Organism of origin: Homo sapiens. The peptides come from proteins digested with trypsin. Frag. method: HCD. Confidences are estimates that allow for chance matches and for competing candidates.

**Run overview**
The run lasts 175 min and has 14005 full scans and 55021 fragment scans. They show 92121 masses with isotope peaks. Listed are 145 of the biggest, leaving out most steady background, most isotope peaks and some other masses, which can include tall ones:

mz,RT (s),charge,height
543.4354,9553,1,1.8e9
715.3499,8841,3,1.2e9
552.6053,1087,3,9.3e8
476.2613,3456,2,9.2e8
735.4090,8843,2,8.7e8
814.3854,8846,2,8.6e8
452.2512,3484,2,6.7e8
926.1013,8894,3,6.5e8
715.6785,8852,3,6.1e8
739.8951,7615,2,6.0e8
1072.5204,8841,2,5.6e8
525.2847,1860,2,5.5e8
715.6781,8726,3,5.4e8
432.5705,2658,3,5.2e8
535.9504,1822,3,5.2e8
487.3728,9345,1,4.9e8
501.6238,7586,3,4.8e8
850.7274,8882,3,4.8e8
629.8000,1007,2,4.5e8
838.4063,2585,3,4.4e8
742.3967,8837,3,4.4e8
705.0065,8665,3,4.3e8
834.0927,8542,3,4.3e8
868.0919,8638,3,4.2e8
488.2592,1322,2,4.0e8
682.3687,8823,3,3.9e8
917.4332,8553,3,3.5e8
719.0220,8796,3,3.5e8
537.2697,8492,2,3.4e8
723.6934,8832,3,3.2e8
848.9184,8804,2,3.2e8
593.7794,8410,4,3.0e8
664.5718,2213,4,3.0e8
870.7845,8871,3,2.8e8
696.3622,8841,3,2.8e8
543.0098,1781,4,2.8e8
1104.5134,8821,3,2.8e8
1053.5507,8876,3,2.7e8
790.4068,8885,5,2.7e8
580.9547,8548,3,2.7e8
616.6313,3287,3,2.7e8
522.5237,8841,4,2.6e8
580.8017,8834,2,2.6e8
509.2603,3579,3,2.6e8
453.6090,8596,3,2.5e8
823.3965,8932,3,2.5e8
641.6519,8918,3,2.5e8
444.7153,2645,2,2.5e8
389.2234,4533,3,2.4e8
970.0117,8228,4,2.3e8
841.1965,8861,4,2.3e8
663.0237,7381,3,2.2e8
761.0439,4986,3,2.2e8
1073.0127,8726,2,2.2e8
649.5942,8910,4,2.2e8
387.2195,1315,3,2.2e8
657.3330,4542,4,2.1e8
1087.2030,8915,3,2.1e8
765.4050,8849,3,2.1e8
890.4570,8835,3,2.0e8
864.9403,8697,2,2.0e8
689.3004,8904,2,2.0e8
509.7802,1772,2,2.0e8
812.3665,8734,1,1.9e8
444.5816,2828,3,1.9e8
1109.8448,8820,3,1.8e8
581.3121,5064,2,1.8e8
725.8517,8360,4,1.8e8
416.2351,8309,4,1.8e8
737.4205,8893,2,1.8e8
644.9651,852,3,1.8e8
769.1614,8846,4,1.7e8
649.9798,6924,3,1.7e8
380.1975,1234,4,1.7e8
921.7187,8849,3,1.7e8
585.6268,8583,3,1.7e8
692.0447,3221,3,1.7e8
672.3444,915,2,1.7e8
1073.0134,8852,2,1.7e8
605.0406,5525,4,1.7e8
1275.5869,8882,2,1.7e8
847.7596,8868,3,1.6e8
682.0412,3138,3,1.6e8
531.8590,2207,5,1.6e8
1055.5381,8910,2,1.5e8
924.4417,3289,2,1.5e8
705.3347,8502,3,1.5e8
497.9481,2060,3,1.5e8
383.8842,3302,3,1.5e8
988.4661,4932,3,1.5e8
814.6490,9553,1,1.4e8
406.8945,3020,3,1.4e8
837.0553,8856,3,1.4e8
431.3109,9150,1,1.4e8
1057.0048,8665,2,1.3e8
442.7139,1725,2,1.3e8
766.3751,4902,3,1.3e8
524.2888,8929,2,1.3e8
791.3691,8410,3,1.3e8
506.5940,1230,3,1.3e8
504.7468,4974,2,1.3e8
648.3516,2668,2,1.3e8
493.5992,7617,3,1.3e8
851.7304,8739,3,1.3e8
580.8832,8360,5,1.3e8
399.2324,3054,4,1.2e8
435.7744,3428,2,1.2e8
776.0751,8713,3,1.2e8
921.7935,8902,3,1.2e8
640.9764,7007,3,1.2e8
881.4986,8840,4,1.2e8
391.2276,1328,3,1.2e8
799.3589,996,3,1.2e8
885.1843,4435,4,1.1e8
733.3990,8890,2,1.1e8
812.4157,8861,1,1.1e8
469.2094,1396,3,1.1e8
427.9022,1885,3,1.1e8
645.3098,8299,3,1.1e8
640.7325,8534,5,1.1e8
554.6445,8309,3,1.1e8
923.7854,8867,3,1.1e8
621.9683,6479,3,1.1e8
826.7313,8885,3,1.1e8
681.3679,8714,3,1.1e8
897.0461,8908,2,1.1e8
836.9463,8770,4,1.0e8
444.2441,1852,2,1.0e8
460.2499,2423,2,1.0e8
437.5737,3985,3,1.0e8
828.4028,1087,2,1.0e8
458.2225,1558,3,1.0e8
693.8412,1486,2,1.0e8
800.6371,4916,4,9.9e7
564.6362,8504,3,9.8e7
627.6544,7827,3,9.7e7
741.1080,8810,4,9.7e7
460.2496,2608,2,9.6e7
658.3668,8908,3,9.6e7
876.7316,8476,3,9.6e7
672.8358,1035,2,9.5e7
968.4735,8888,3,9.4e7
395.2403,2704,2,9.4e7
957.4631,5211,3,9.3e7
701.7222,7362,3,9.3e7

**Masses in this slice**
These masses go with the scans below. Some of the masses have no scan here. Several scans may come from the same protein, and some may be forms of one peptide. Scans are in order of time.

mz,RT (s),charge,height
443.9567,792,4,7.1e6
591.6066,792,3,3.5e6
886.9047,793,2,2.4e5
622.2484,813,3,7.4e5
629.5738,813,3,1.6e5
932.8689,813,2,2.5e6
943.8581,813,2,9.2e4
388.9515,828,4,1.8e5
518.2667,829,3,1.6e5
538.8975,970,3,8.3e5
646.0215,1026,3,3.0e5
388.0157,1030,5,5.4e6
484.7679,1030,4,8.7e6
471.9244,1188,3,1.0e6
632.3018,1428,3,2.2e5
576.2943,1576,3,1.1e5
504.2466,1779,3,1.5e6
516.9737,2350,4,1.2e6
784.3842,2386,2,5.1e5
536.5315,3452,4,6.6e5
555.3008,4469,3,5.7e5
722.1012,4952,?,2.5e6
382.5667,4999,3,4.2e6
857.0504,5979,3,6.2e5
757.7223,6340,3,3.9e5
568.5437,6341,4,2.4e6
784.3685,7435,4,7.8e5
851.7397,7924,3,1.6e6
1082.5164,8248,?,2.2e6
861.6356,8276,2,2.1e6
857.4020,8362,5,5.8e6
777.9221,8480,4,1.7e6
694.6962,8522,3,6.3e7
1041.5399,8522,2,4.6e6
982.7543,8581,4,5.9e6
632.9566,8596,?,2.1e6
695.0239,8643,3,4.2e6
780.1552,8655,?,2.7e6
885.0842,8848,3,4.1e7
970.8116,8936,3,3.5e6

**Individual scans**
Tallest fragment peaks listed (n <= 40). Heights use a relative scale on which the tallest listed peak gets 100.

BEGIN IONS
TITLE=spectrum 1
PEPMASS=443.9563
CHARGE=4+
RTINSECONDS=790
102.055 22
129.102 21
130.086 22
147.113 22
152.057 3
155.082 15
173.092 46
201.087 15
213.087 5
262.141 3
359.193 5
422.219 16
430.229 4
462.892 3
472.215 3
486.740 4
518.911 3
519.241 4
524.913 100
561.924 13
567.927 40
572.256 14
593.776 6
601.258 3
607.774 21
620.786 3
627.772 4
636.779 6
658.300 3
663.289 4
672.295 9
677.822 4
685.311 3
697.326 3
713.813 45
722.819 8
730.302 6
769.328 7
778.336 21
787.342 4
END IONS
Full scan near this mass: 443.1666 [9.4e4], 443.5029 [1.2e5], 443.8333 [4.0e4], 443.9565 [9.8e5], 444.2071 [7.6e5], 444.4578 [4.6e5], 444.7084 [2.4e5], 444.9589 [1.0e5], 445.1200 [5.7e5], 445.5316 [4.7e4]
Best candidate: AEGEREEEGRAEAPDK - 0.99
Protein: Microtubule-associated protein 1A (MAP1A, P78559)
Ions assigned: 102.055 imm E; 129.102 y1-H2O; 130.086 y1-NH3; 147.113 y1; 173.092 a2; 201.087 b2; 213.087 int(PD); 262.141 y2; 359.193 y3; 422.219 y8++; 430.229 y4; 462.892 y12+++; 472.215 b13+++; 486.740 y9++; 524.913 y14+++; 567.927 y15+++; 572.256 b10++; 607.774 b11++; 663.289 b12-H2O++; 672.295 b6

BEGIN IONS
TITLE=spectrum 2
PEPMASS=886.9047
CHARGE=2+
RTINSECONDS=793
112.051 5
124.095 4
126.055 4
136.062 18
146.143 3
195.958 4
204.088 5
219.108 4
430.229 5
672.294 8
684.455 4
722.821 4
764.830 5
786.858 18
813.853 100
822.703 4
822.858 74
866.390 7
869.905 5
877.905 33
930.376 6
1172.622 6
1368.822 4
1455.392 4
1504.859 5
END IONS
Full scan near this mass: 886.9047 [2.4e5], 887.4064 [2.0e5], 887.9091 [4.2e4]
Best candidate: AEGEREEEGRAEAPDK - 0.90
Protein: Microtubule-associated protein 1A (MAP1A, P78559)
Ions assigned: 430.229 y4; 672.294 b6; 786.858 y14++; 813.853 b15++; 877.905 precursor-H2O++; 930.376 b8

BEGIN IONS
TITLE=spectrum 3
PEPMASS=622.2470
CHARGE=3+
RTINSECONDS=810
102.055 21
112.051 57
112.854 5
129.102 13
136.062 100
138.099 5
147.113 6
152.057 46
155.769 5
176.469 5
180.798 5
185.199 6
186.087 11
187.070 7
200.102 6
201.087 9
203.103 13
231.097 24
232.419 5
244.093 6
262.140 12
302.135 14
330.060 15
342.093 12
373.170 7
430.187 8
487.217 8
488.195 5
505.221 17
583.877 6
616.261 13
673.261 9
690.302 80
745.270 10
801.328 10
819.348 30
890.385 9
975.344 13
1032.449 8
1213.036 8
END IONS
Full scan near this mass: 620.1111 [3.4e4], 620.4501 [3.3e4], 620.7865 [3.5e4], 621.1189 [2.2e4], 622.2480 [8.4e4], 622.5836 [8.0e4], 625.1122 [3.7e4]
Best candidate: TEAQGEEDDAEGQDQDK - 0.99
Protein: Isoform 2 of AP-3 complex subunit delta-1 (AP3D1, O14617-2) (or a close relative)
Ions assigned: 102.055 imm E; 129.102 y1-H2O; 147.113 y1; 186.087 int(QG); 187.070 int(GE); 200.102 int(AQ); 201.087 int(EA); 203.103 a2; 231.097 b2; 244.093 int(QD); 262.140 y2; 302.135 b3; 373.170 y3-NH3; 430.187 b4; 487.217 b5; 488.195 y4-NH3; 505.221 y4; 616.261 b6; 690.302 y6; 801.328 y7-H2O; 819.348 y7; 890.385 y8; 975.344 b9

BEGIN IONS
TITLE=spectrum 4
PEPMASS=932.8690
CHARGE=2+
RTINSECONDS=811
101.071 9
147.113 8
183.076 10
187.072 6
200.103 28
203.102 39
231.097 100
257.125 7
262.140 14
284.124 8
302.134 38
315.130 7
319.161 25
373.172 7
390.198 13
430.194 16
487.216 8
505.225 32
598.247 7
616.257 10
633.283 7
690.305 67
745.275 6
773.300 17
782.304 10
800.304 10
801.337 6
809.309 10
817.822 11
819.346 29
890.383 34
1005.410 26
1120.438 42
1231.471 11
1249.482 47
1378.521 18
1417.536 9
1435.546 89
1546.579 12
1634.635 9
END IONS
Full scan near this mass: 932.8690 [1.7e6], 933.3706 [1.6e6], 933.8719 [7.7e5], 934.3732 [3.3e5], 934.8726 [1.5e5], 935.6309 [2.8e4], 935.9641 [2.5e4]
The same neutral mass as scan 3, at another charge and at about the same time. The peaks in common include that scan's b5, b6, y1, y2, y4, y6, y7 and y8.
Best candidate: TEAQGEEDDAEGQDQDK - 0.99
Protein: Isoform 2 of AP-3 complex subunit delta-1 (AP3D1, O14617-2) (or a close relative)
Ions assigned: 101.071 imm Q; 147.113 y1; 187.072 int(GE); 200.103 int(AQ); 203.102 a2; 231.097 b2; 257.125 int(AQG); 262.140 y2; 284.124 b3-H2O; 302.134 b3; 315.130 int(QGE); 373.172 y3-NH3; 390.198 y3; 430.194 b4; 487.216 b5; 505.225 y4; 598.247 b6-H2O; 616.257 b6; 633.283 y5; 690.305 y6; 773.300 y14-H2O++; 782.304 y14++; 801.337 y7-H2O; 809.309 y15-NH3++; 817.822 y15++; 819.346 y7; 890.383 y8; 1005.410 y9; 1120.438 y10; 1231.471 y11-H2O; 1249.482 y11; 1378.521 y12; 1417.536 y13-H2O; 1435.546 y13; 1546.579 y14-NH3; 1634.635 y15

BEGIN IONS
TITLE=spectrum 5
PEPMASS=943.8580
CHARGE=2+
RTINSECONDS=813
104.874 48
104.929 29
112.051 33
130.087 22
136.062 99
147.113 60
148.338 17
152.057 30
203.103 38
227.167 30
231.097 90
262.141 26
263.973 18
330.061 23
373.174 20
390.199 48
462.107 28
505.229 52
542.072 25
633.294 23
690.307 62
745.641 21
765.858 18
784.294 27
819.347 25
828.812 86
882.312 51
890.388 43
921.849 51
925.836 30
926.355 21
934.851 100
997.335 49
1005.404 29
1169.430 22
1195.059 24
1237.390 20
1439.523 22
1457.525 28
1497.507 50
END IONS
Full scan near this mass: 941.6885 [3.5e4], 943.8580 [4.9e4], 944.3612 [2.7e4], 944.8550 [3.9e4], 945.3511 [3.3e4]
Compared with scan 4, this peptide measures about 21.98 Da heavier. Recurring here: that scan's y2, y3, y4, y5, y6, y7, y8 and y9. Moved by the same mass, divided by the ion's charge: scan 4's y13 to 1457.525, y15++ to 828.812.
Best candidate: TEAQGEEDDAEGQDQDK + a sodium ion in place of a proton (+21.982 Da) (site open) - 0.90
Protein: Isoform 2 of AP-3 complex subunit delta-1 (AP3D1, O14617-2) (or a close relative)
Ions assigned: 130.087 y1-NH3; 147.113 y1; 203.103 a2; 231.097 b2; 262.141 y2; 373.174 y3-NH3; 390.199 y3; 505.229 y4; 633.294 y5; 690.307 y6; 784.294 y14-H2O++; 819.347 y7; 828.812 y15++; 882.312 b8; 890.388 y8; 934.851 precursor-H2O++; 997.335 b9; 1005.404 y9; 1439.523 y13-H2O; 1457.525 y13; 1497.507 b14

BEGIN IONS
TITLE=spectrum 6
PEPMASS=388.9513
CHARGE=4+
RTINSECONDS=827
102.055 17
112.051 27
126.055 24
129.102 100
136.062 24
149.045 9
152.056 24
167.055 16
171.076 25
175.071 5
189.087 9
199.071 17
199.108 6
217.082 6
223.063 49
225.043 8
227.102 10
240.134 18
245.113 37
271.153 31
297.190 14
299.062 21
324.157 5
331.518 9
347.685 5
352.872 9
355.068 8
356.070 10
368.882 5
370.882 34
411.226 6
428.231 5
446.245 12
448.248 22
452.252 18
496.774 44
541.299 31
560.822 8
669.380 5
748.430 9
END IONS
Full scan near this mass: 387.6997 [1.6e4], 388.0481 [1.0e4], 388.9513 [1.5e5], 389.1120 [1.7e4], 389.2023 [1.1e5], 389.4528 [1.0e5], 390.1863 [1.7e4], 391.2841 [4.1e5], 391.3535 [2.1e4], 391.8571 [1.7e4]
Best candidate: ESSEKPPEKPAKPE - 0.99
Protein: Microtubule-associated protein 1A (MAP1A, P78559)
Ions assigned: 102.055 a1; 189.087 a2; 199.071 b2-H2O; 217.082 b2; 227.102 y2-H2O; 245.113 y2; 271.153 y5++; 297.190 int(KPA); 324.157 int(PPE); 331.518 y9+++; 446.245 y12+++; 448.248 y8++; 452.252 int(EKPP); 496.774 y9++; 541.299 y5; 560.822 y10++

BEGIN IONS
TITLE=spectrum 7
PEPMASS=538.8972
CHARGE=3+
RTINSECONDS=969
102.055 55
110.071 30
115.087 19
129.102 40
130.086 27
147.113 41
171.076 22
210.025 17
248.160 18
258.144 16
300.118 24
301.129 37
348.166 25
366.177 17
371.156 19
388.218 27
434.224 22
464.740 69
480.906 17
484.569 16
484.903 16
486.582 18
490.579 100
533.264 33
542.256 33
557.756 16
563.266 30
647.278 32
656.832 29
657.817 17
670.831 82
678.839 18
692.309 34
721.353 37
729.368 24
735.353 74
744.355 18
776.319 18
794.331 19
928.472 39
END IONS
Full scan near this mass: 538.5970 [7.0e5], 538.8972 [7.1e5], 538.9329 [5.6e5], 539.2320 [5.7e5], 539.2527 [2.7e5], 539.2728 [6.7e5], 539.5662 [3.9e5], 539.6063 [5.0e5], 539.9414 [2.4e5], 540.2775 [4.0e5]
Best candidate: EVHPSDEEEEDATK - 0.99
Protein: Microtubule-associated protein 1A (MAP1A, P78559)
Ions assigned: 102.055 a1; 110.071 imm H; 129.102 y1-H2O; 130.086 y1-NH3; 147.113 y1; 248.160 y2; 300.118 int(PSD); 348.166 b3-H2O; 366.177 b3; 434.224 y4; 563.266 y5; 647.278 b6-H2O; 692.309 y6; 776.319 b7-H2O; 794.331 b7

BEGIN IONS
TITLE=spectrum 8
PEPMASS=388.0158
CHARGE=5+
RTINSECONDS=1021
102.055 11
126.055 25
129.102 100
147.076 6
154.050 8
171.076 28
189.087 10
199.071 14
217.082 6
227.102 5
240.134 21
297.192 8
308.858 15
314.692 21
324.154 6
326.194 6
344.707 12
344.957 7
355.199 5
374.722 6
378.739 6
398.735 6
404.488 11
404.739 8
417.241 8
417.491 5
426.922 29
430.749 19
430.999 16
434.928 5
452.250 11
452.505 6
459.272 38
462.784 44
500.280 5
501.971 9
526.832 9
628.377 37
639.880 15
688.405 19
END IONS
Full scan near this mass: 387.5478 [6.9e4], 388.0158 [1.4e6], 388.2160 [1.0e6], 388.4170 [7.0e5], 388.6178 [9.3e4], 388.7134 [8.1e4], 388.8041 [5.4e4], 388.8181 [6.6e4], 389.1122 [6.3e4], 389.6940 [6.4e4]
Against scan 6, the neutral mass is about 383.27 Da heavier. Recurring here: scan 6's b2. Moved by the same mass, divided by the ion's charge: that scan's y2 to 628.377 (y5 here), y5++ to 462.784 (y8++ here), y8++ to 639.880 (y11++ here), y9++ to 688.405 (y12++ here), y9+++ to 459.272 (y12+++ here).
Best candidate: ESSEKPPEKPAKPERVK - 0.99
Protein: Microtubule-associated protein 1A (MAP1A, P78559)
Ions assigned: 102.055 a1; 129.102 y1-H2O; 189.087 a2; 199.071 b2-H2O; 217.082 b2; 227.102 int(PE); 297.192 int(KPA); 308.858 y8+++; 314.692 y5++; 324.154 int(PPE); 355.199 int(EKP); 378.739 y6++; 426.922 y11+++; 452.250 int(EKPP); 459.272 y12+++; 462.784 y8++; 501.971 y13+++; 526.832 y9++; 628.377 y5; 639.880 y11++; 688.405 y12++

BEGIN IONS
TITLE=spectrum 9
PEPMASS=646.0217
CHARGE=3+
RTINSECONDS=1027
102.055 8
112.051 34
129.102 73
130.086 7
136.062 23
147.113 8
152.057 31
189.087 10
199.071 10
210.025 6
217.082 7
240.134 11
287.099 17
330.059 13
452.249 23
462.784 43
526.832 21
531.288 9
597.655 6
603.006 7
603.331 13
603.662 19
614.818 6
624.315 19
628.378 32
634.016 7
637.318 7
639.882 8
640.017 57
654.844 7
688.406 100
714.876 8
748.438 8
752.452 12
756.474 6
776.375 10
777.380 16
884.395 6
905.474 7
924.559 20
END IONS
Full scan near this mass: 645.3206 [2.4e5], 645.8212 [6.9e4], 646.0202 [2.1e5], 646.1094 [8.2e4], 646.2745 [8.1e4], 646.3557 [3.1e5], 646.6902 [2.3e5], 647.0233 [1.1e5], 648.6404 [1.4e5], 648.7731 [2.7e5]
The same neutral mass as scan 8, in a different charge state and at about the same time. Shared peaks include that scan's b2, y5, y8++, y9++, y11++ and y12++.
Best candidate: ESSEKPPEKPAKPERVK - 0.99
Protein: Microtubule-associated protein 1A (MAP1A, P78559)
Ions assigned: 102.055 a1; 129.102 y1-H2O; 130.086 y1-NH3; 147.113 y1; 189.087 a2; 199.071 b2-H2O; 217.082 b2; 452.249 int(EKPP); 462.784 y8++; 526.832 y9++; 603.006 y16+++; 628.378 y5; 639.882 y11++; 640.017 precursor-H2O+++; 654.844 b12++; 688.406 y12++; 752.452 y13++; 756.474 y6; 884.395 b8; 924.559 y8

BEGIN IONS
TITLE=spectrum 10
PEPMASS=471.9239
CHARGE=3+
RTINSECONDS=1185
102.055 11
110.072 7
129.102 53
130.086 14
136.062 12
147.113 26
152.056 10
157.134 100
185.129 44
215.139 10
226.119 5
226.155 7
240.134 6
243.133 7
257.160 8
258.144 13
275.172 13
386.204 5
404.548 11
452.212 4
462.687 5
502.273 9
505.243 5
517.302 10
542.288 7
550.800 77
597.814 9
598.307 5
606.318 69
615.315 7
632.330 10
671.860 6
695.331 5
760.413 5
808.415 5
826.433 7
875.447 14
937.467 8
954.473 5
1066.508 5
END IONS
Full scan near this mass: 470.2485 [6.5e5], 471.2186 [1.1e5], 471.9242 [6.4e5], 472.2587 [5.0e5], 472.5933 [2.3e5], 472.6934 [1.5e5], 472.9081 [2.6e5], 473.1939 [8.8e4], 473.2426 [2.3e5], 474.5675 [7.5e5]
Best candidate: ALEPKDKDLEQK - 0.99
Protein: Microtubule-associated protein 1A (MAP1A, P78559)
Ions assigned: 102.055 imm E; 129.102 y1-H2O; 130.086 y1-NH3; 147.113 y1; 157.134 a2; 185.129 b2; 215.139 int(LE-CO); 226.155 int(PK); 243.133 int(LE); 257.160 y2-H2O; 258.144 y2-NH3; 275.172 y2; 386.204 y3-H2O; 502.273 y8++; 517.302 y4; 542.288 y9-NH3++; 550.800 y9++; 606.318 y10-H2O++; 615.315 y10++; 632.330 y5; 671.860 y11++; 760.413 y6; 875.447 y7

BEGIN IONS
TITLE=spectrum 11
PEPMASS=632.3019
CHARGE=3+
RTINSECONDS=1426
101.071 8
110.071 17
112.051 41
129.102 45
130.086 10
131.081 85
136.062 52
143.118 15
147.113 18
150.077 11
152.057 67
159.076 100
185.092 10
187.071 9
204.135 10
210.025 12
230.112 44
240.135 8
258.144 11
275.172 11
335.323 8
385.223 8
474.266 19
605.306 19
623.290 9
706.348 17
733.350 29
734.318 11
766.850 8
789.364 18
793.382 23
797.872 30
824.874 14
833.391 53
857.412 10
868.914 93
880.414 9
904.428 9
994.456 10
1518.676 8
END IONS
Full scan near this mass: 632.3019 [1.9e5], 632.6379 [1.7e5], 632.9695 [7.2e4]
Best candidate: SAAAEERSVNSSTMAQQK - 0.99
Protein: a variant or close relative of Septin-7 (SEPTIN7, Q16181)
Ions assigned: 101.071 imm Q; 129.102 y1-H2O; 130.086 y1-NH3; 131.081 a2; 147.113 y1; 159.076 b2; 230.112 b3; 258.144 y2-NH3; 275.172 y2; 474.266 y4; 605.306 y5; 706.348 y6; 733.350 y13++; 789.364 y14-NH3++; 793.382 y7; 797.872 y14++; 824.874 y15-NH3++; 833.391 y15++; 868.914 y16++; 880.414 y8; 904.428 y17++; 994.456 y9

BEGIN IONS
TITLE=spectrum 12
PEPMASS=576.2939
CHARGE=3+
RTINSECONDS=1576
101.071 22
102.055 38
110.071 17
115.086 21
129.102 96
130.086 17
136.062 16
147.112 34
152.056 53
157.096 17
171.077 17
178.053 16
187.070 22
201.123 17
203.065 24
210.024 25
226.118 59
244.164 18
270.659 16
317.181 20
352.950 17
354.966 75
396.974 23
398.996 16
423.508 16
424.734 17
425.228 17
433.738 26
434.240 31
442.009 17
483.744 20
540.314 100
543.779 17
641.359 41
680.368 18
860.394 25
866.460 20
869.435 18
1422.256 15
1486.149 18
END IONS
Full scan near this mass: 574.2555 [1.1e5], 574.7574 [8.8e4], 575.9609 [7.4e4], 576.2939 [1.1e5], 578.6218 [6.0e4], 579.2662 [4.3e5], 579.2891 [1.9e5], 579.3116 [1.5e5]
Best candidate: GEKELSSEPQTPPAQK at M+1 - 0.90
Protein: Microtubule-associated protein 1A (MAP1A, P78559)
Ions assigned: 101.071 imm Q; 102.055 imm E; 129.102 y1-H2O; 130.086 y1-NH3; 147.112 y1; 187.070 b2; 270.659 y5++; 424.734 y8-H2O++; 425.228 y8-NH3++; 433.738 y8++; 434.240 y8++ isotope; 540.314 y5; 641.359 y6; 860.394 b8; 866.460 y8

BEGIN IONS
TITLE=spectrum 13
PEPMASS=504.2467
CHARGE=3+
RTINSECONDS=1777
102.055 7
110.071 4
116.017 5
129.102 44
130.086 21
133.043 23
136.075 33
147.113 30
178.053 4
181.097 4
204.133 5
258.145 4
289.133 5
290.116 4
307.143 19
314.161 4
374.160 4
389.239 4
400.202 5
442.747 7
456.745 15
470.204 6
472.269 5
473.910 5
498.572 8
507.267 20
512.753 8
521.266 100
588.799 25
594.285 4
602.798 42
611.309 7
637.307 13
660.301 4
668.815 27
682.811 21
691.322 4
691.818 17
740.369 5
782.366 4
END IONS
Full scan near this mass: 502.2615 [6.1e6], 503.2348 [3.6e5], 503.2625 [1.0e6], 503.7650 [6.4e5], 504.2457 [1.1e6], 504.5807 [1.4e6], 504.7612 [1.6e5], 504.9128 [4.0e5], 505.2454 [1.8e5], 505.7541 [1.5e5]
Best candidate: RGC(+57.02)PRTALEYC(+57.02)K - 0.99
Protein: Ribosome quality control complex subunit TCF25 (TCF25, Q9BQ70)
Ions assigned: 102.055 imm E; 129.102 y1-H2O; 130.086 y1-NH3; 133.043 imm C(cam); 136.075 imm Y; 147.113 y1; 289.133 y2-H2O; 290.116 y2-NH3; 307.143 y2; 314.161 b5++; 374.160 b3; 400.202 b7++; 456.745 b8++; 470.204 y3; 498.572 precursor-NH3+++; 512.753 b9-NH3++; 521.266 b9++; 594.285 b10-NH3++; 602.798 b10++; 668.815 y11-H2O++; 682.811 b11++; 782.366 b7-NH3

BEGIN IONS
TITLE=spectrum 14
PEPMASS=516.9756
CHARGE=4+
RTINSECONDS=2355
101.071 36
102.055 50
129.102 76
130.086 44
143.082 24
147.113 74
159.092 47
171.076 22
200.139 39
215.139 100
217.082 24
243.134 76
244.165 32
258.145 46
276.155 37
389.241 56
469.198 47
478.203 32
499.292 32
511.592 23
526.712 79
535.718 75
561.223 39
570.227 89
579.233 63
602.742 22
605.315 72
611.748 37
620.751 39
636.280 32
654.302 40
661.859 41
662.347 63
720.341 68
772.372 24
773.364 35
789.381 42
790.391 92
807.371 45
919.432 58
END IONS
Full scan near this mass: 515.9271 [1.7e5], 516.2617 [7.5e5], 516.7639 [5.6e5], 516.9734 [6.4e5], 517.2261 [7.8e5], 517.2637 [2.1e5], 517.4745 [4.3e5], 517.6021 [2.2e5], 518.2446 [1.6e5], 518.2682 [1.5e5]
Best candidate: ESGRSHWDDSTSDSELEK - 0.99
Protein: Microtubule-associated protein 1A (MAP1A, P78559)
Ions assigned: 102.055 a1; 129.102 y1-H2O; 130.086 y1-NH3; 147.113 y1; 159.092 imm W; 215.139 int(EL-CO); 217.082 b2; 243.134 int(EL); 258.145 y2-H2O; 276.155 y2; 389.241 y3; 469.198 b8-H2O++; 478.203 b8++; 526.712 b9-H2O++; 535.718 b9++; 570.227 b10-H2O++; 579.233 b10++; 605.315 y5; 620.751 b11-H2O++; 636.280 b6-H2O; 720.341 y6; 807.371 y7

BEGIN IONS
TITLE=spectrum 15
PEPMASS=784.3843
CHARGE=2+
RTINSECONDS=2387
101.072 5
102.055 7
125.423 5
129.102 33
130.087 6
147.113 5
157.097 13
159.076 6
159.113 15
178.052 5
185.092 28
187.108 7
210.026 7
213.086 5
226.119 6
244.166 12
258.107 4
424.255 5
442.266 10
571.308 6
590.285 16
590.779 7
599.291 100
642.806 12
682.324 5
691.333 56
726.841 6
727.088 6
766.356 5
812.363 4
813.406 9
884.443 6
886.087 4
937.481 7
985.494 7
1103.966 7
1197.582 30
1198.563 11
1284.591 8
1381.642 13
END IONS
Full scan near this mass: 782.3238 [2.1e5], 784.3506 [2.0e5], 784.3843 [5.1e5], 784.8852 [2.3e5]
Best candidate: SVPSPDTANQEPTPK - 0.99
Protein: Microtubule-associated protein 1A (MAP1A, P78559)
Ions assigned: 101.072 imm Q; 102.055 imm E; 129.102 y1-H2O; 130.087 y1-NH3; 147.113 y1; 157.097 int(PS-CO); 159.113 a2; 185.092 int(PS); 187.108 b2; 213.086 int(PD); 244.166 y2; 258.107 int(QE); 424.255 y4-H2O; 442.266 y4; 571.308 y5; 590.285 y11-H2O++; 590.779 y11-NH3++; 599.291 y11++; 642.806 y12++; 682.324 y13-H2O++; 691.333 y13++; 813.406 y7; 884.443 y8; 985.494 y9; 1197.582 y11; 1284.591 y12; 1381.642 y13

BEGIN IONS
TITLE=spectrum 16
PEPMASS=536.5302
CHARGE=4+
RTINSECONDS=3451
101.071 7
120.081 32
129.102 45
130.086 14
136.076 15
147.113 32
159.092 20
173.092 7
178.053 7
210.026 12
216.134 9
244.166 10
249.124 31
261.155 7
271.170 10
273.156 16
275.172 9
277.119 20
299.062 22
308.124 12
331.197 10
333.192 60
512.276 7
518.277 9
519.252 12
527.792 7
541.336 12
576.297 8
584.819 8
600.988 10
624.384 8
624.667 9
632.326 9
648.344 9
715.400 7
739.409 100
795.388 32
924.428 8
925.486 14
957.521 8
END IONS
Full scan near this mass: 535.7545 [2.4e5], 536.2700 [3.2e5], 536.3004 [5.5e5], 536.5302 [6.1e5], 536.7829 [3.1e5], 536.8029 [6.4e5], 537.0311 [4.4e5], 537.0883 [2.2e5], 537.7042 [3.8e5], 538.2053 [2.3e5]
Best candidate: EAAAGRNTSAEKELSSPISPK - 0.90
Protein: Microtubule-associated protein 1A (MAP1A, P78559)
Ions assigned: 129.102 y1-H2O; 130.086 y1-NH3; 147.113 y1; 173.092 a2; 244.166 y2; 271.170 y5++; 331.197 y3; 541.336 y5; 600.988 y17+++; 624.667 y18+++; 648.344 y19+++; 715.400 y7; 957.521 y9

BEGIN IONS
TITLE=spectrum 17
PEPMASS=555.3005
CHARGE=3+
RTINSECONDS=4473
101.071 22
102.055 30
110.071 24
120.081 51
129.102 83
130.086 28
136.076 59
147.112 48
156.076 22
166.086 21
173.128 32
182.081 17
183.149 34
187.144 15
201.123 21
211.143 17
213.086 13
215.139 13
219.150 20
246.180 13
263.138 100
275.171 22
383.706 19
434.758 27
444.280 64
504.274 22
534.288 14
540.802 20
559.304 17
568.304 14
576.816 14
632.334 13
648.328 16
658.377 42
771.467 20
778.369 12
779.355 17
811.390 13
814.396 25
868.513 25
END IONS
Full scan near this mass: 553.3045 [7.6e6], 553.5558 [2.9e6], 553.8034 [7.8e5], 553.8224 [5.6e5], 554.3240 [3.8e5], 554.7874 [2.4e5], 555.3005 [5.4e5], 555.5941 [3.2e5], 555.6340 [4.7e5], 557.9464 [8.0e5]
Best candidate: QEKPPDTPIVDPTVK - 0.99
Protein: Chromodomain-helicase-DNA-binding protein 5 (CHD5, Q8TDI0)
Ions assigned: 101.071 a1; 102.055 imm E; 129.102 y1-H2O; 130.086 y1-NH3; 147.112 y1; 246.180 y2; 434.758 y8++; 444.280 y4; 534.288 y10-NH3++; 559.304 y5; 658.377 y6; 771.467 y7; 778.369 b7-H2O; 779.355 b7-NH3; 868.513 y8

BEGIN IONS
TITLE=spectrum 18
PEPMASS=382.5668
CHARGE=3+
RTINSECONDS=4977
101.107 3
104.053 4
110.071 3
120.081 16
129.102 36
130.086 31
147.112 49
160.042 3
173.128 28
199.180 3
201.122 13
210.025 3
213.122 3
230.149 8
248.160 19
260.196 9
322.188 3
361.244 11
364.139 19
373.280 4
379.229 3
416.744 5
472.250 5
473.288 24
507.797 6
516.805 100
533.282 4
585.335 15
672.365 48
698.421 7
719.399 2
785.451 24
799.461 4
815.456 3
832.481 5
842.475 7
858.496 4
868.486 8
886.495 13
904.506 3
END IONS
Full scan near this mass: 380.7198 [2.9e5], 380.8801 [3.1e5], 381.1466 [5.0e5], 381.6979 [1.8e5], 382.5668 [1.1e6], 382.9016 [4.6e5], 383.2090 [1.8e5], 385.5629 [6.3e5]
Best candidate: ISLLRSDITK - 0.99
Protein: ADP-ribose glycohydrolase MACROD1 (MACROD1, Q9BQ69)
Ions assigned: 101.107 imm K; 129.102 y1-H2O; 130.086 y1-NH3; 147.112 y1; 173.128 a2; 201.122 b2; 230.149 y2-H2O; 248.160 y2; 361.244 y3; 416.744 y7++; 472.250 int(LRSD); 473.288 y8++; 507.797 y9-H2O++; 516.805 y9++; 719.399 y6; 785.451 b7; 815.456 y7-NH3; 832.481 y7

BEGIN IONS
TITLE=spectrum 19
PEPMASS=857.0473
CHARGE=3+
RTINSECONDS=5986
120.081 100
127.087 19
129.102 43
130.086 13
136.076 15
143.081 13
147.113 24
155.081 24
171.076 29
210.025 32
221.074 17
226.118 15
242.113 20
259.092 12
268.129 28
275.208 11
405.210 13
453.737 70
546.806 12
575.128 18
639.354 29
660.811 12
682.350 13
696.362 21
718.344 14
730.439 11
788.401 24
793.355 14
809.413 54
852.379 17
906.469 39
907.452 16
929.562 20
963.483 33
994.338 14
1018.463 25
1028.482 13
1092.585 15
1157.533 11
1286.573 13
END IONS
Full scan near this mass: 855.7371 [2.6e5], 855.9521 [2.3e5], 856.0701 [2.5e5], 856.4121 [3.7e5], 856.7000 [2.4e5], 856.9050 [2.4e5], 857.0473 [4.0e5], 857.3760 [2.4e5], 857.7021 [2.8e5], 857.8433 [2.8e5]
Best candidate: GLSGERAVEEEEEETANVEM(+15.99)SEK at M+1 - 0.60
Protein: Microtubule-associated protein 1A (MAP1A, P78559), if the peptide is right
Ions assigned: 129.102 y1-H2O; 130.086 y1-NH3; 147.113 y1; 852.379 y7; 1028.482 b10; 1157.533 b11; 1286.573 b12

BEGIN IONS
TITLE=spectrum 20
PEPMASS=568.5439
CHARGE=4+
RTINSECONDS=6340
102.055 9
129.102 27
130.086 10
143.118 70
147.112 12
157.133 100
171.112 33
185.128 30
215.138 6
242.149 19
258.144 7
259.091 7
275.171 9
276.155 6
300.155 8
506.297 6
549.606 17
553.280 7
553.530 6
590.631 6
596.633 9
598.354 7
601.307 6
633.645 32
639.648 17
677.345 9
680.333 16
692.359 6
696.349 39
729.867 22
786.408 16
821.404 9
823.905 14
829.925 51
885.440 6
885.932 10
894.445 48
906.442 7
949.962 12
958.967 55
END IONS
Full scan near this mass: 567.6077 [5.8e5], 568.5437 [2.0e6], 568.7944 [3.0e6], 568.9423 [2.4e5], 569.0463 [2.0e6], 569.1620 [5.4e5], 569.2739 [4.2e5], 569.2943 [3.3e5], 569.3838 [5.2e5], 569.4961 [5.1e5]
Best candidate: ALGLEESLVQEGRAREQEEK - 0.99
Protein: Microtubule-associated protein 1A (MAP1A, P78559)
Ions assigned: 102.055 imm E; 129.102 y1-H2O; 130.086 y1-NH3; 143.118 int(LG-CO); 147.112 y1; 157.133 a2; 171.112 int(LG); 185.128 b2; 242.149 b3; 258.144 y2-H2O; 259.091 int(EE); 276.155 y2; 300.155 int(GLE); 596.633 y15+++; 639.648 y16+++; 677.345 y17+++; 680.333 y11++; 696.349 y18+++; 729.867 y12++; 786.408 y13++; 821.404 y14-NH3++; 829.925 y14++; 885.440 y15-H2O++; 885.932 y15-NH3++; 894.445 y15++; 949.962 y16-H2O++; 958.967 y16++

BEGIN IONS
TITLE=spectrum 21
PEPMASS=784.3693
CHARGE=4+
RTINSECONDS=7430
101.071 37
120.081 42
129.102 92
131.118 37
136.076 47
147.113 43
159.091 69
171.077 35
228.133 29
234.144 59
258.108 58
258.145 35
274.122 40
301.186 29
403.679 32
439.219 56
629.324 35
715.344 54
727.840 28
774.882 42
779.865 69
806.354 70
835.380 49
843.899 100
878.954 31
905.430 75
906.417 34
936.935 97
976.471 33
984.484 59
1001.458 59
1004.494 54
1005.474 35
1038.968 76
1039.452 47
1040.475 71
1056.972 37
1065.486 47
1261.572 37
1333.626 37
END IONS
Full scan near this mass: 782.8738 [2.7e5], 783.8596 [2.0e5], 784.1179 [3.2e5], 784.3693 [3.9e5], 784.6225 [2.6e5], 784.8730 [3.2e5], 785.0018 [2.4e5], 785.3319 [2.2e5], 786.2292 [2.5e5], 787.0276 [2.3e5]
Best candidate: YWRGQDVVQEWQETSPTREEPAGEQK at M+1 - 0.90
Protein: Microtubule-associated protein 1A (MAP1A, P78559)
Ions assigned: 101.071 imm Q; 129.102 y1-H2O; 136.076 imm Y; 147.113 y1; 159.091 imm W; 228.133 int(VQ); 258.108 int(QE); 258.145 y2-NH3; 403.679 b6++; 629.324 y6; 715.344 y13++; 779.865 y14++; 806.354 b6; 835.380 y15-NH3++; 843.899 y15++; 905.430 b7; 936.935 y16++; 1001.458 y17++; 1004.494 b8; 1056.972 y18-NH3++; 1065.486 y18++; 1261.572 b10

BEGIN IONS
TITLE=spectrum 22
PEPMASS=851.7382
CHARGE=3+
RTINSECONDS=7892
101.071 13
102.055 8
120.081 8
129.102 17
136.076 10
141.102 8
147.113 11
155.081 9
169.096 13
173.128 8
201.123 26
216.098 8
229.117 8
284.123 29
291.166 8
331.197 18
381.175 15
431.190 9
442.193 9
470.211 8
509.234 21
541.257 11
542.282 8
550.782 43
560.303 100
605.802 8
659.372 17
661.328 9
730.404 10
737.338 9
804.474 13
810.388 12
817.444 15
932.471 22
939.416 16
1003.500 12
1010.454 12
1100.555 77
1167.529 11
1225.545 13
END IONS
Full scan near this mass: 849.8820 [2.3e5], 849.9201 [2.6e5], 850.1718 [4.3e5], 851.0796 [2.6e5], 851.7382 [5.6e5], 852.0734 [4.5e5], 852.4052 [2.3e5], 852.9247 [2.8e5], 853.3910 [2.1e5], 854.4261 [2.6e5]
Best candidate: DLPGPEGAGPFEASQPADSAVPATSGK - 0.90
Protein: Microtubule-associated protein 1A (MAP1A, P78559)
Ions assigned: 101.071 imm Q; 102.055 imm E; 120.081 imm F; 129.102 y1-H2O; 141.102 int(PA-CO); 147.113 y1; 155.081 int(PG); 169.096 int(PA); 201.123 a2; 216.098 int(SQ); 229.117 b2; 284.123 int(GPE); 291.166 y3; 381.175 int(PGPE); 431.190 int(GPFE); 442.193 int(PADSA); 509.234 int(PGPEGA); 541.257 int(PADSAV); 550.782 y12++; 560.303 y6; 605.802 y13-H2O++; 659.372 y7; 730.404 y8; 737.338 b8; 817.444 y9; 932.471 y10; 1003.500 y11; 1100.555 y12; 1167.529 b12

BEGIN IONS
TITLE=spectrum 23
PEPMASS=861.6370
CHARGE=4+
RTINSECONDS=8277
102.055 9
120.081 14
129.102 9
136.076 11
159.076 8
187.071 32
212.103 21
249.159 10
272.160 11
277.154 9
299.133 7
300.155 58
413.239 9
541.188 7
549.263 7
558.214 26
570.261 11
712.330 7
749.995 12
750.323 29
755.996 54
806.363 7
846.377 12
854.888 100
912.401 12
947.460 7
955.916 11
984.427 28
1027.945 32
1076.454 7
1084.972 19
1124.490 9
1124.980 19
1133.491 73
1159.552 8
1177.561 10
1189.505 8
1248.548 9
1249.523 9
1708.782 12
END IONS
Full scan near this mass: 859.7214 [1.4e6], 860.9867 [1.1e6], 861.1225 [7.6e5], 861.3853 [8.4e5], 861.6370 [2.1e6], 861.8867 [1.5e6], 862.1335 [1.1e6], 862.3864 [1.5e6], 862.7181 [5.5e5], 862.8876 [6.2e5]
Best candidate: GELLGC(+57.02)FGLTEPNSGSDPSSMETRAHYNSSNK at M+1 - 0.90
Protein: Glutaryl-CoA dehydrogenase, mitochondrial (GCDH, Q92947)
Ions assigned: 102.055 imm E; 120.081 imm F; 129.102 y1-H2O; 136.076 imm Y; 159.076 a2; 187.071 b2; 212.103 int(PN); 272.160 a3; 299.133 int(PNS); 300.155 b3; 413.239 b4; 549.263 y5; 558.214 int(PNSGSD); 570.261 y15+++; 712.330 y6; 755.996 y21+++; 806.363 y14++; 846.377 y15-NH3++; 854.888 y15++; 912.401 y16++; 947.460 b9; 955.916 y17++; 984.427 y18++; 1027.945 y19++; 1076.454 y20-NH3++; 1084.972 y20++; 1124.490 y21-H2O++; 1124.980 y21-NH3++; 1133.491 y21++; 1159.552 b11-H2O; 1177.561 b11; 1189.505 y22-NH3++; 1248.548 y23++; 1708.782 y15

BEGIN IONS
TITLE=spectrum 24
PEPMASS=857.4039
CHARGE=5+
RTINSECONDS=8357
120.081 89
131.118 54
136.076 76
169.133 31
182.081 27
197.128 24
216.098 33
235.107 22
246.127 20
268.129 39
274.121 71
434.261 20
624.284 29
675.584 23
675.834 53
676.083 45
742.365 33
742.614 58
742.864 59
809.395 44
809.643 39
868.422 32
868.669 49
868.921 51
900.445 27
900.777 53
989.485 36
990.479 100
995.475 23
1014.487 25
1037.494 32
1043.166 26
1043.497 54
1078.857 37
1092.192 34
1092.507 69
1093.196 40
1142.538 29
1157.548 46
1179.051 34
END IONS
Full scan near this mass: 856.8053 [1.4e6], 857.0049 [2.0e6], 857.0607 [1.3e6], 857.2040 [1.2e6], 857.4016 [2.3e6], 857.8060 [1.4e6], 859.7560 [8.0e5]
Best candidate: LC(+57.02)SQYGTPVFSAPGHALHPGEPALGEAEERC(+57.02)LSPDDSTVK at M+3 - 0.45; LC(+57.02)SQ(+0.98)YGTPVFSAPGHALHPGEPALGEAEERC(+57.02)LSPDDSTVK at M+2 - 0.15
The 1 Da shift has two readings: isotope or deamidation.
Protein: Microtubule-associated protein 1A (MAP1A, P78559), if the peptide is right
Ions assigned (top candidate): 120.081 imm F; 136.076 imm Y; 246.127 a2; 274.121 b2; 434.261 y4; 990.479 y28+++; 1037.494 y19++; 1043.166 y30+++; 1043.497 y30+++ isotope; 1092.192 y31+++; 1157.548 y33+++; 1179.051 y22++

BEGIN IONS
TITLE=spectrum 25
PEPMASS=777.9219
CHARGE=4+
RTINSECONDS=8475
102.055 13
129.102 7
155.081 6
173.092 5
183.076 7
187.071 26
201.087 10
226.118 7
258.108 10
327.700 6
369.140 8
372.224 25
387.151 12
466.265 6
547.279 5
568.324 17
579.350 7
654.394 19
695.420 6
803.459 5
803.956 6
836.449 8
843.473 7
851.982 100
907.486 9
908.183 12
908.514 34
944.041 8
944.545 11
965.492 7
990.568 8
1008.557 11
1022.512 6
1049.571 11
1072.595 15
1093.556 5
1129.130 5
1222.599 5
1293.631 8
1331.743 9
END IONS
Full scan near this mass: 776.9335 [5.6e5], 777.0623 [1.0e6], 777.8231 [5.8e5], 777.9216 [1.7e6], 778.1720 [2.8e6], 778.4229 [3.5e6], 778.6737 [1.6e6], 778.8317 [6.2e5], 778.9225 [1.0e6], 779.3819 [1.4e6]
Best candidate: EAGEPTGPILGAEALPGGLRTLPQEPGKPQK - 0.90
Protein: Microtubule-associated protein 1A (MAP1A, P78559)
Ions assigned: 102.055 a1; 129.102 y1-H2O; 155.081 int(GP); 173.092 a2; 183.076 b2-H2O; 187.071 int(GE); 201.087 b2; 226.118 int(PQ); 258.108 b3; 327.700 y6++; 369.140 b4-H2O; 372.224 y3; 387.151 b4; 466.265 int(PTGPI); 568.324 y16+++; 579.350 int(PTGPIL); 654.394 y6; 803.459 y15++; 803.956 y15++ isotope; 843.473 y16-NH3++; 851.982 y16++; 908.183 y27+++; 908.514 y27+++ isotope; 944.041 y18++; 944.545 y18++ isotope; 965.492 b10; 1008.557 y9; 1022.512 b11; 1072.595 y21++; 1093.556 b12; 1129.130 y22++; 1222.599 b13; 1293.631 b14

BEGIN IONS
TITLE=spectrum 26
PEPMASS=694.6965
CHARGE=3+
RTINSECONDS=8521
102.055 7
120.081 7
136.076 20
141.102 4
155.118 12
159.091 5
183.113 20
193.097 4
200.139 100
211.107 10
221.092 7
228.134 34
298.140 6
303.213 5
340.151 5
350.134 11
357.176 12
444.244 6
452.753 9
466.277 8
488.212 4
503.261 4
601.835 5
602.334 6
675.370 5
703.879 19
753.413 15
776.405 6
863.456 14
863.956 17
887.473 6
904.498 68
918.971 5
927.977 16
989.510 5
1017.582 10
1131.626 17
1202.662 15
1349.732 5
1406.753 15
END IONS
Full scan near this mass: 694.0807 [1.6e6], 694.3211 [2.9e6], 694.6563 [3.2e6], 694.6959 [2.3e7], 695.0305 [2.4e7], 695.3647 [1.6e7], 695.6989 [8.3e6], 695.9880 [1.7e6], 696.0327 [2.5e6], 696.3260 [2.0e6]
Best candidate: NLEGYVGFANLPNQVYRK - 0.99
Protein: Septin-7 (SEPTIN7, Q16181)
Ions assigned: 102.055 imm E; 120.081 imm F; 136.076 imm Y; 193.097 int(GY-CO); 200.139 a2; 211.107 b2-NH3; 221.092 int(GY); 228.134 b2; 303.213 y2; 340.151 b3-NH3; 350.134 int(EGY); 357.176 b3; 444.244 y7-NH3++; 452.753 y7++; 466.277 y3; 601.835 y10++; 602.334 y10++ isotope; 675.370 y11++; 703.879 y12++; 753.413 y13++; 863.456 y15++; 863.956 y15++ isotope; 887.473 y7-NH3; 904.498 y7; 918.971 y16-H2O++; 927.977 y16++; 1017.582 y8; 1131.626 y9; 1202.662 y10; 1349.732 y11; 1406.753 y12

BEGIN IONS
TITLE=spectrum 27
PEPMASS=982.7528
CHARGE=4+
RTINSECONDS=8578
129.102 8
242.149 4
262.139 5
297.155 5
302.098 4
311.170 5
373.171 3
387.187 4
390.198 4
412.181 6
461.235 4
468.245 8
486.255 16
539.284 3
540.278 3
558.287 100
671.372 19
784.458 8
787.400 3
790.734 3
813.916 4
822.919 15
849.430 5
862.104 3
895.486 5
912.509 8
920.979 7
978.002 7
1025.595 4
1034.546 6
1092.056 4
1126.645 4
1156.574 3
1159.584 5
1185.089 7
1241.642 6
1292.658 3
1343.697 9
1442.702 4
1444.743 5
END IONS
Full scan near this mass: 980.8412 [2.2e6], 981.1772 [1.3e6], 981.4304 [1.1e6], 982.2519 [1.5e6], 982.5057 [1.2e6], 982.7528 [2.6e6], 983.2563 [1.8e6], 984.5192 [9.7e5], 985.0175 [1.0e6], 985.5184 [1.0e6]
Best candidate: EEKVPPPRSPQAQEAPVNIDEGLTGC(+57.02)TIQLLPAQDK at M+2 - 0.99
Protein: Microtubule-associated protein 1A (MAP1A, P78559)
Ions assigned: 129.102 y1-H2O; 242.149 int(IQ); 262.139 y2; 297.155 int(PQA); 302.098 int(DEG); 311.170 int(PVN); 373.171 y3-NH3; 387.187 b3; 390.198 y3; 412.181 int(PAQD); 461.235 y4; 468.245 b4-H2O; 486.255 b4; 539.284 int(PVNID); 540.278 y5-H2O; 558.287 y5; 671.372 y6; 784.458 y7; 787.400 b14++; 813.916 b15-H2O++; 822.919 b15++; 895.486 y8-NH3; 912.509 y8; 920.979 b17++; 978.002 b18++; 1025.595 y9; 1034.546 b19++; 1092.056 b20++; 1126.645 y10; 1156.574 b21++; 1185.089 b22++; 1241.642 b23++; 1343.697 y12; 1442.702 b27-NH3++; 1444.743 b13

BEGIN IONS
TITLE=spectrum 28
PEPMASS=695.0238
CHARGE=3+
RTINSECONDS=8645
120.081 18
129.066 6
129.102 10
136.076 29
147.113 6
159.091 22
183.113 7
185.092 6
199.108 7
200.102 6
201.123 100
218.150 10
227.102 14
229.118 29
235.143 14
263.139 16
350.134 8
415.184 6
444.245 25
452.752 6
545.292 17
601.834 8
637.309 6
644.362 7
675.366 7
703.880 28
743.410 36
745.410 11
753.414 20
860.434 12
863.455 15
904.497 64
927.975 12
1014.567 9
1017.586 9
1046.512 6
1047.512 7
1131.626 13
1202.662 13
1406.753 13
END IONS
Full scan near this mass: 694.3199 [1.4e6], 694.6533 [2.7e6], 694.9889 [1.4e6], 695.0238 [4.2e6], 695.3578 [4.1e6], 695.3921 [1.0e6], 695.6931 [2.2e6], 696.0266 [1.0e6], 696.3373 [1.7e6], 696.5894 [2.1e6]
Relative to scan 26, this peptide measures about 0.98 Da heavier. The peaks in common include that scan's y10, y10++, y11++, y12, y12++, y13++, y15++ and y16++. Moved by the same mass: scan 26's b2 to 229.118.
Best candidate: N(+0.98)LEGYVGFANLPNQVYRK - 0.98
Protein: Septin-7 (SEPTIN7, Q16181)
Ions assigned: 120.081 imm F; 129.102 y1-H2O; 136.076 imm Y; 147.113 y1; 201.123 a2; 229.118 b2; 235.143 int(YV-CO); 263.139 int(YV); 350.134 int(EGY); 415.184 b4; 452.752 y7++; 601.834 y10++; 675.366 y11++; 703.880 y12++; 753.414 y13++; 863.455 y15++; 904.497 y7; 927.975 y16++; 1017.586 y8; 1131.626 y9; 1202.662 y10; 1406.753 y12

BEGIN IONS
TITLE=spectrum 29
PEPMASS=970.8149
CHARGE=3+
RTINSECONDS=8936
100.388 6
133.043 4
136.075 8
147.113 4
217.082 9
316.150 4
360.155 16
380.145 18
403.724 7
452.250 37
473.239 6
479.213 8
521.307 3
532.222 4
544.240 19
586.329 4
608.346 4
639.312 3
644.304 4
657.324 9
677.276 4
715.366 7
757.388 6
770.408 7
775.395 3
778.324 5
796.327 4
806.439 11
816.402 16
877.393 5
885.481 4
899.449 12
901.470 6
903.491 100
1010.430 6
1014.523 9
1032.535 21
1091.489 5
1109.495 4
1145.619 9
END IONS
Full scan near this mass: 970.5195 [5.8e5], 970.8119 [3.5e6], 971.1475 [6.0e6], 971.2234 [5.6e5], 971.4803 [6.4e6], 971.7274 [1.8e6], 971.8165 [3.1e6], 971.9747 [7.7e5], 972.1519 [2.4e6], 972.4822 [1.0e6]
Best candidate: SEYVSETVDVPSPFDLLEPPTSGGFLK - 0.99
Protein: Microtubule-associated protein 1A (MAP1A, P78559)
Ions assigned: 136.075 imm Y; 147.113 y1; 217.082 b2; 316.150 int(VSE); 360.155 int(PFD); 380.145 b3; 403.724 y8++; 452.250 y9++; 473.239 int(PFDL); 479.213 b4; 521.307 y5; 544.240 int(PSPFD); 657.324 int(PSPFDL); 677.276 b6-H2O; 715.366 int(PFDLLE); 778.324 b7-H2O; 796.327 b7; 806.439 y8; 877.393 b8-H2O; 885.481 y9-H2O; 901.470 y17++; 903.491 y9; 1010.430 b9; 1014.523 y10-H2O; 1032.535 y10; 1091.489 b10-H2O; 1109.495 b10; 1145.619 y11

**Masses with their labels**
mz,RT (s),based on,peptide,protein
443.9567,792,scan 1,AEGEREEEGRAEAPDK,MAP1A
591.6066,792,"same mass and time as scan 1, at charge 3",AEGEREEEGRAEAPDK,MAP1A
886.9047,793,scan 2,AEGEREEEGRAEAPDK,MAP1A
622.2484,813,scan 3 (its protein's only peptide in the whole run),TEAQGEEDDAEGQDQDK,AP3D1 (or a close relative) (rests on one peptide)
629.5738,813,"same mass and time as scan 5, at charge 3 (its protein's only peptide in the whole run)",TEAQGEEDDAEGQDQDK with a sodium ion in place of a proton (+21.982 Da) (unlocalised),AP3D1 (or a close relative) (rests on one peptide)
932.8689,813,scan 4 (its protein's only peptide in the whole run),TEAQGEEDDAEGQDQDK,AP3D1 (or a close relative) (rests on one peptide)
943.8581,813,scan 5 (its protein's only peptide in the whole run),"TEAQGEEDDAEGQDQDK, carrying a sodium ion in place of a proton (+21.982 Da) at an undetermined site",AP3D1 (or a close relative) (rests on one peptide)
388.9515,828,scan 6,ESSEKPPEKPAKPE,MAP1A
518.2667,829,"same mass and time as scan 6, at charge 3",ESSEKPPEKPAKPE,MAP1A
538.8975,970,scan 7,EVHPSDEEEEDATK,MAP1A
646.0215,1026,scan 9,ESSEKPPEKPAKPERVK,MAP1A
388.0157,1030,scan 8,ESSEKPPEKPAKPERVK,MAP1A
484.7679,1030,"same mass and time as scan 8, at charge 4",ESSEKPPEKPAKPERVK,MAP1A
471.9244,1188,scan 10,ALEPKDKDLEQK,MAP1A
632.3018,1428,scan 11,SAAAEERSVNSSTMAQQK,a variant or close relative of SEPTIN7
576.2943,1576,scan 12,GEKELSSEPQTPPAQK at M+1,MAP1A
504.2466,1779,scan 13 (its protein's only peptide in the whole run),RGC(+57.02)PRTALEYC(+57.02)K,TCF25 (rests on one peptide)
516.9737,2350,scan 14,ESGRSHWDDSTSDSELEK,MAP1A
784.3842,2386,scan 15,SVPSPDTANQEPTPK,MAP1A
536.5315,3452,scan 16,EAAAGRNTSAEKELSSPISPK,MAP1A
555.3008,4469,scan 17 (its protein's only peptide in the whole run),QEKPPDTPIVDPTVK,CHD5 (rests on one peptide)
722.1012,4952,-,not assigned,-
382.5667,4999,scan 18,ISLLRSDITK,MACROD1
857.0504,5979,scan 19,GLSGERAVEEEEEETANVEM(+15.99)SEK at M+1 (uncertain),"MAP1A, if the peptide is right"
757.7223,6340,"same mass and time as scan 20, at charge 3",ALGLEESLVQEGRAREQEEK,MAP1A
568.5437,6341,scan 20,ALGLEESLVQEGRAREQEEK,MAP1A
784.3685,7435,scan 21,YWRGQDVVQEWQETSPTREEPAGEQK at M+1,MAP1A
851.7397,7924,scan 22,DLPGPEGAGPFEASQPADSAVPATSGK,MAP1A
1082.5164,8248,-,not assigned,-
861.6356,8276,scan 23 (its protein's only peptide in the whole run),GELLGC(+57.02)FGLTEPNSGSDPSSMETRAHYNSSNK at M+1,GCDH (rests on one peptide)
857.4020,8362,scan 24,LC(+57.02)SQYGTPVFSAPGHALHPGEPALGEAEERC(+57.02)LSPDDSTVK at M+3 (only a guess),"MAP1A, if the peptide is right"
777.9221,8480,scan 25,EAGEPTGPILGAEALPGGLRTLPQEPGKPQK,MAP1A
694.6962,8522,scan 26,NLEGYVGFANLPNQVYRK,SEPTIN7
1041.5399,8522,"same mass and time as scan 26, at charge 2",NLEGYVGFANLPNQVYRK,SEPTIN7
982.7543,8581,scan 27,EEKVPPPRSPQAQEAPVNIDEGLTGC(+57.02)TIQLLPAQDK at M+2,MAP1A
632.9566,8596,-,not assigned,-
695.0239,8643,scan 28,N(+0.98)LEGYVGFANLPNQVYRK,SEPTIN7
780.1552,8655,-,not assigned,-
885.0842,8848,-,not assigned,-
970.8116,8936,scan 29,SEYVSETVDVPSPFDLLEPPTSGGFLK,MAP1A

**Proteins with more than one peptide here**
- Scans 1, 2, 6, 7, 8, 9, 10, 12, 14, 15, 16, 20, 21, 22, 25, 27 and 29: 15 peptides of Microtubule-associated protein 1A (MAP1A, P78559). These scans cover residues 8-34, 365-381, 494-509, 663-676, 774-800, 1061-1096, 1104-1134, 1157-1171, 1470-1481, 1620-1665, 1912-1927, 2004-2024 and 2095-2112 of its 2803 residues. Scans 19 and 24 may belong here too.
- Scans 11, 26 and 28: 2 peptides of Septin-7 (SEPTIN7, Q16181) or of its close relatives.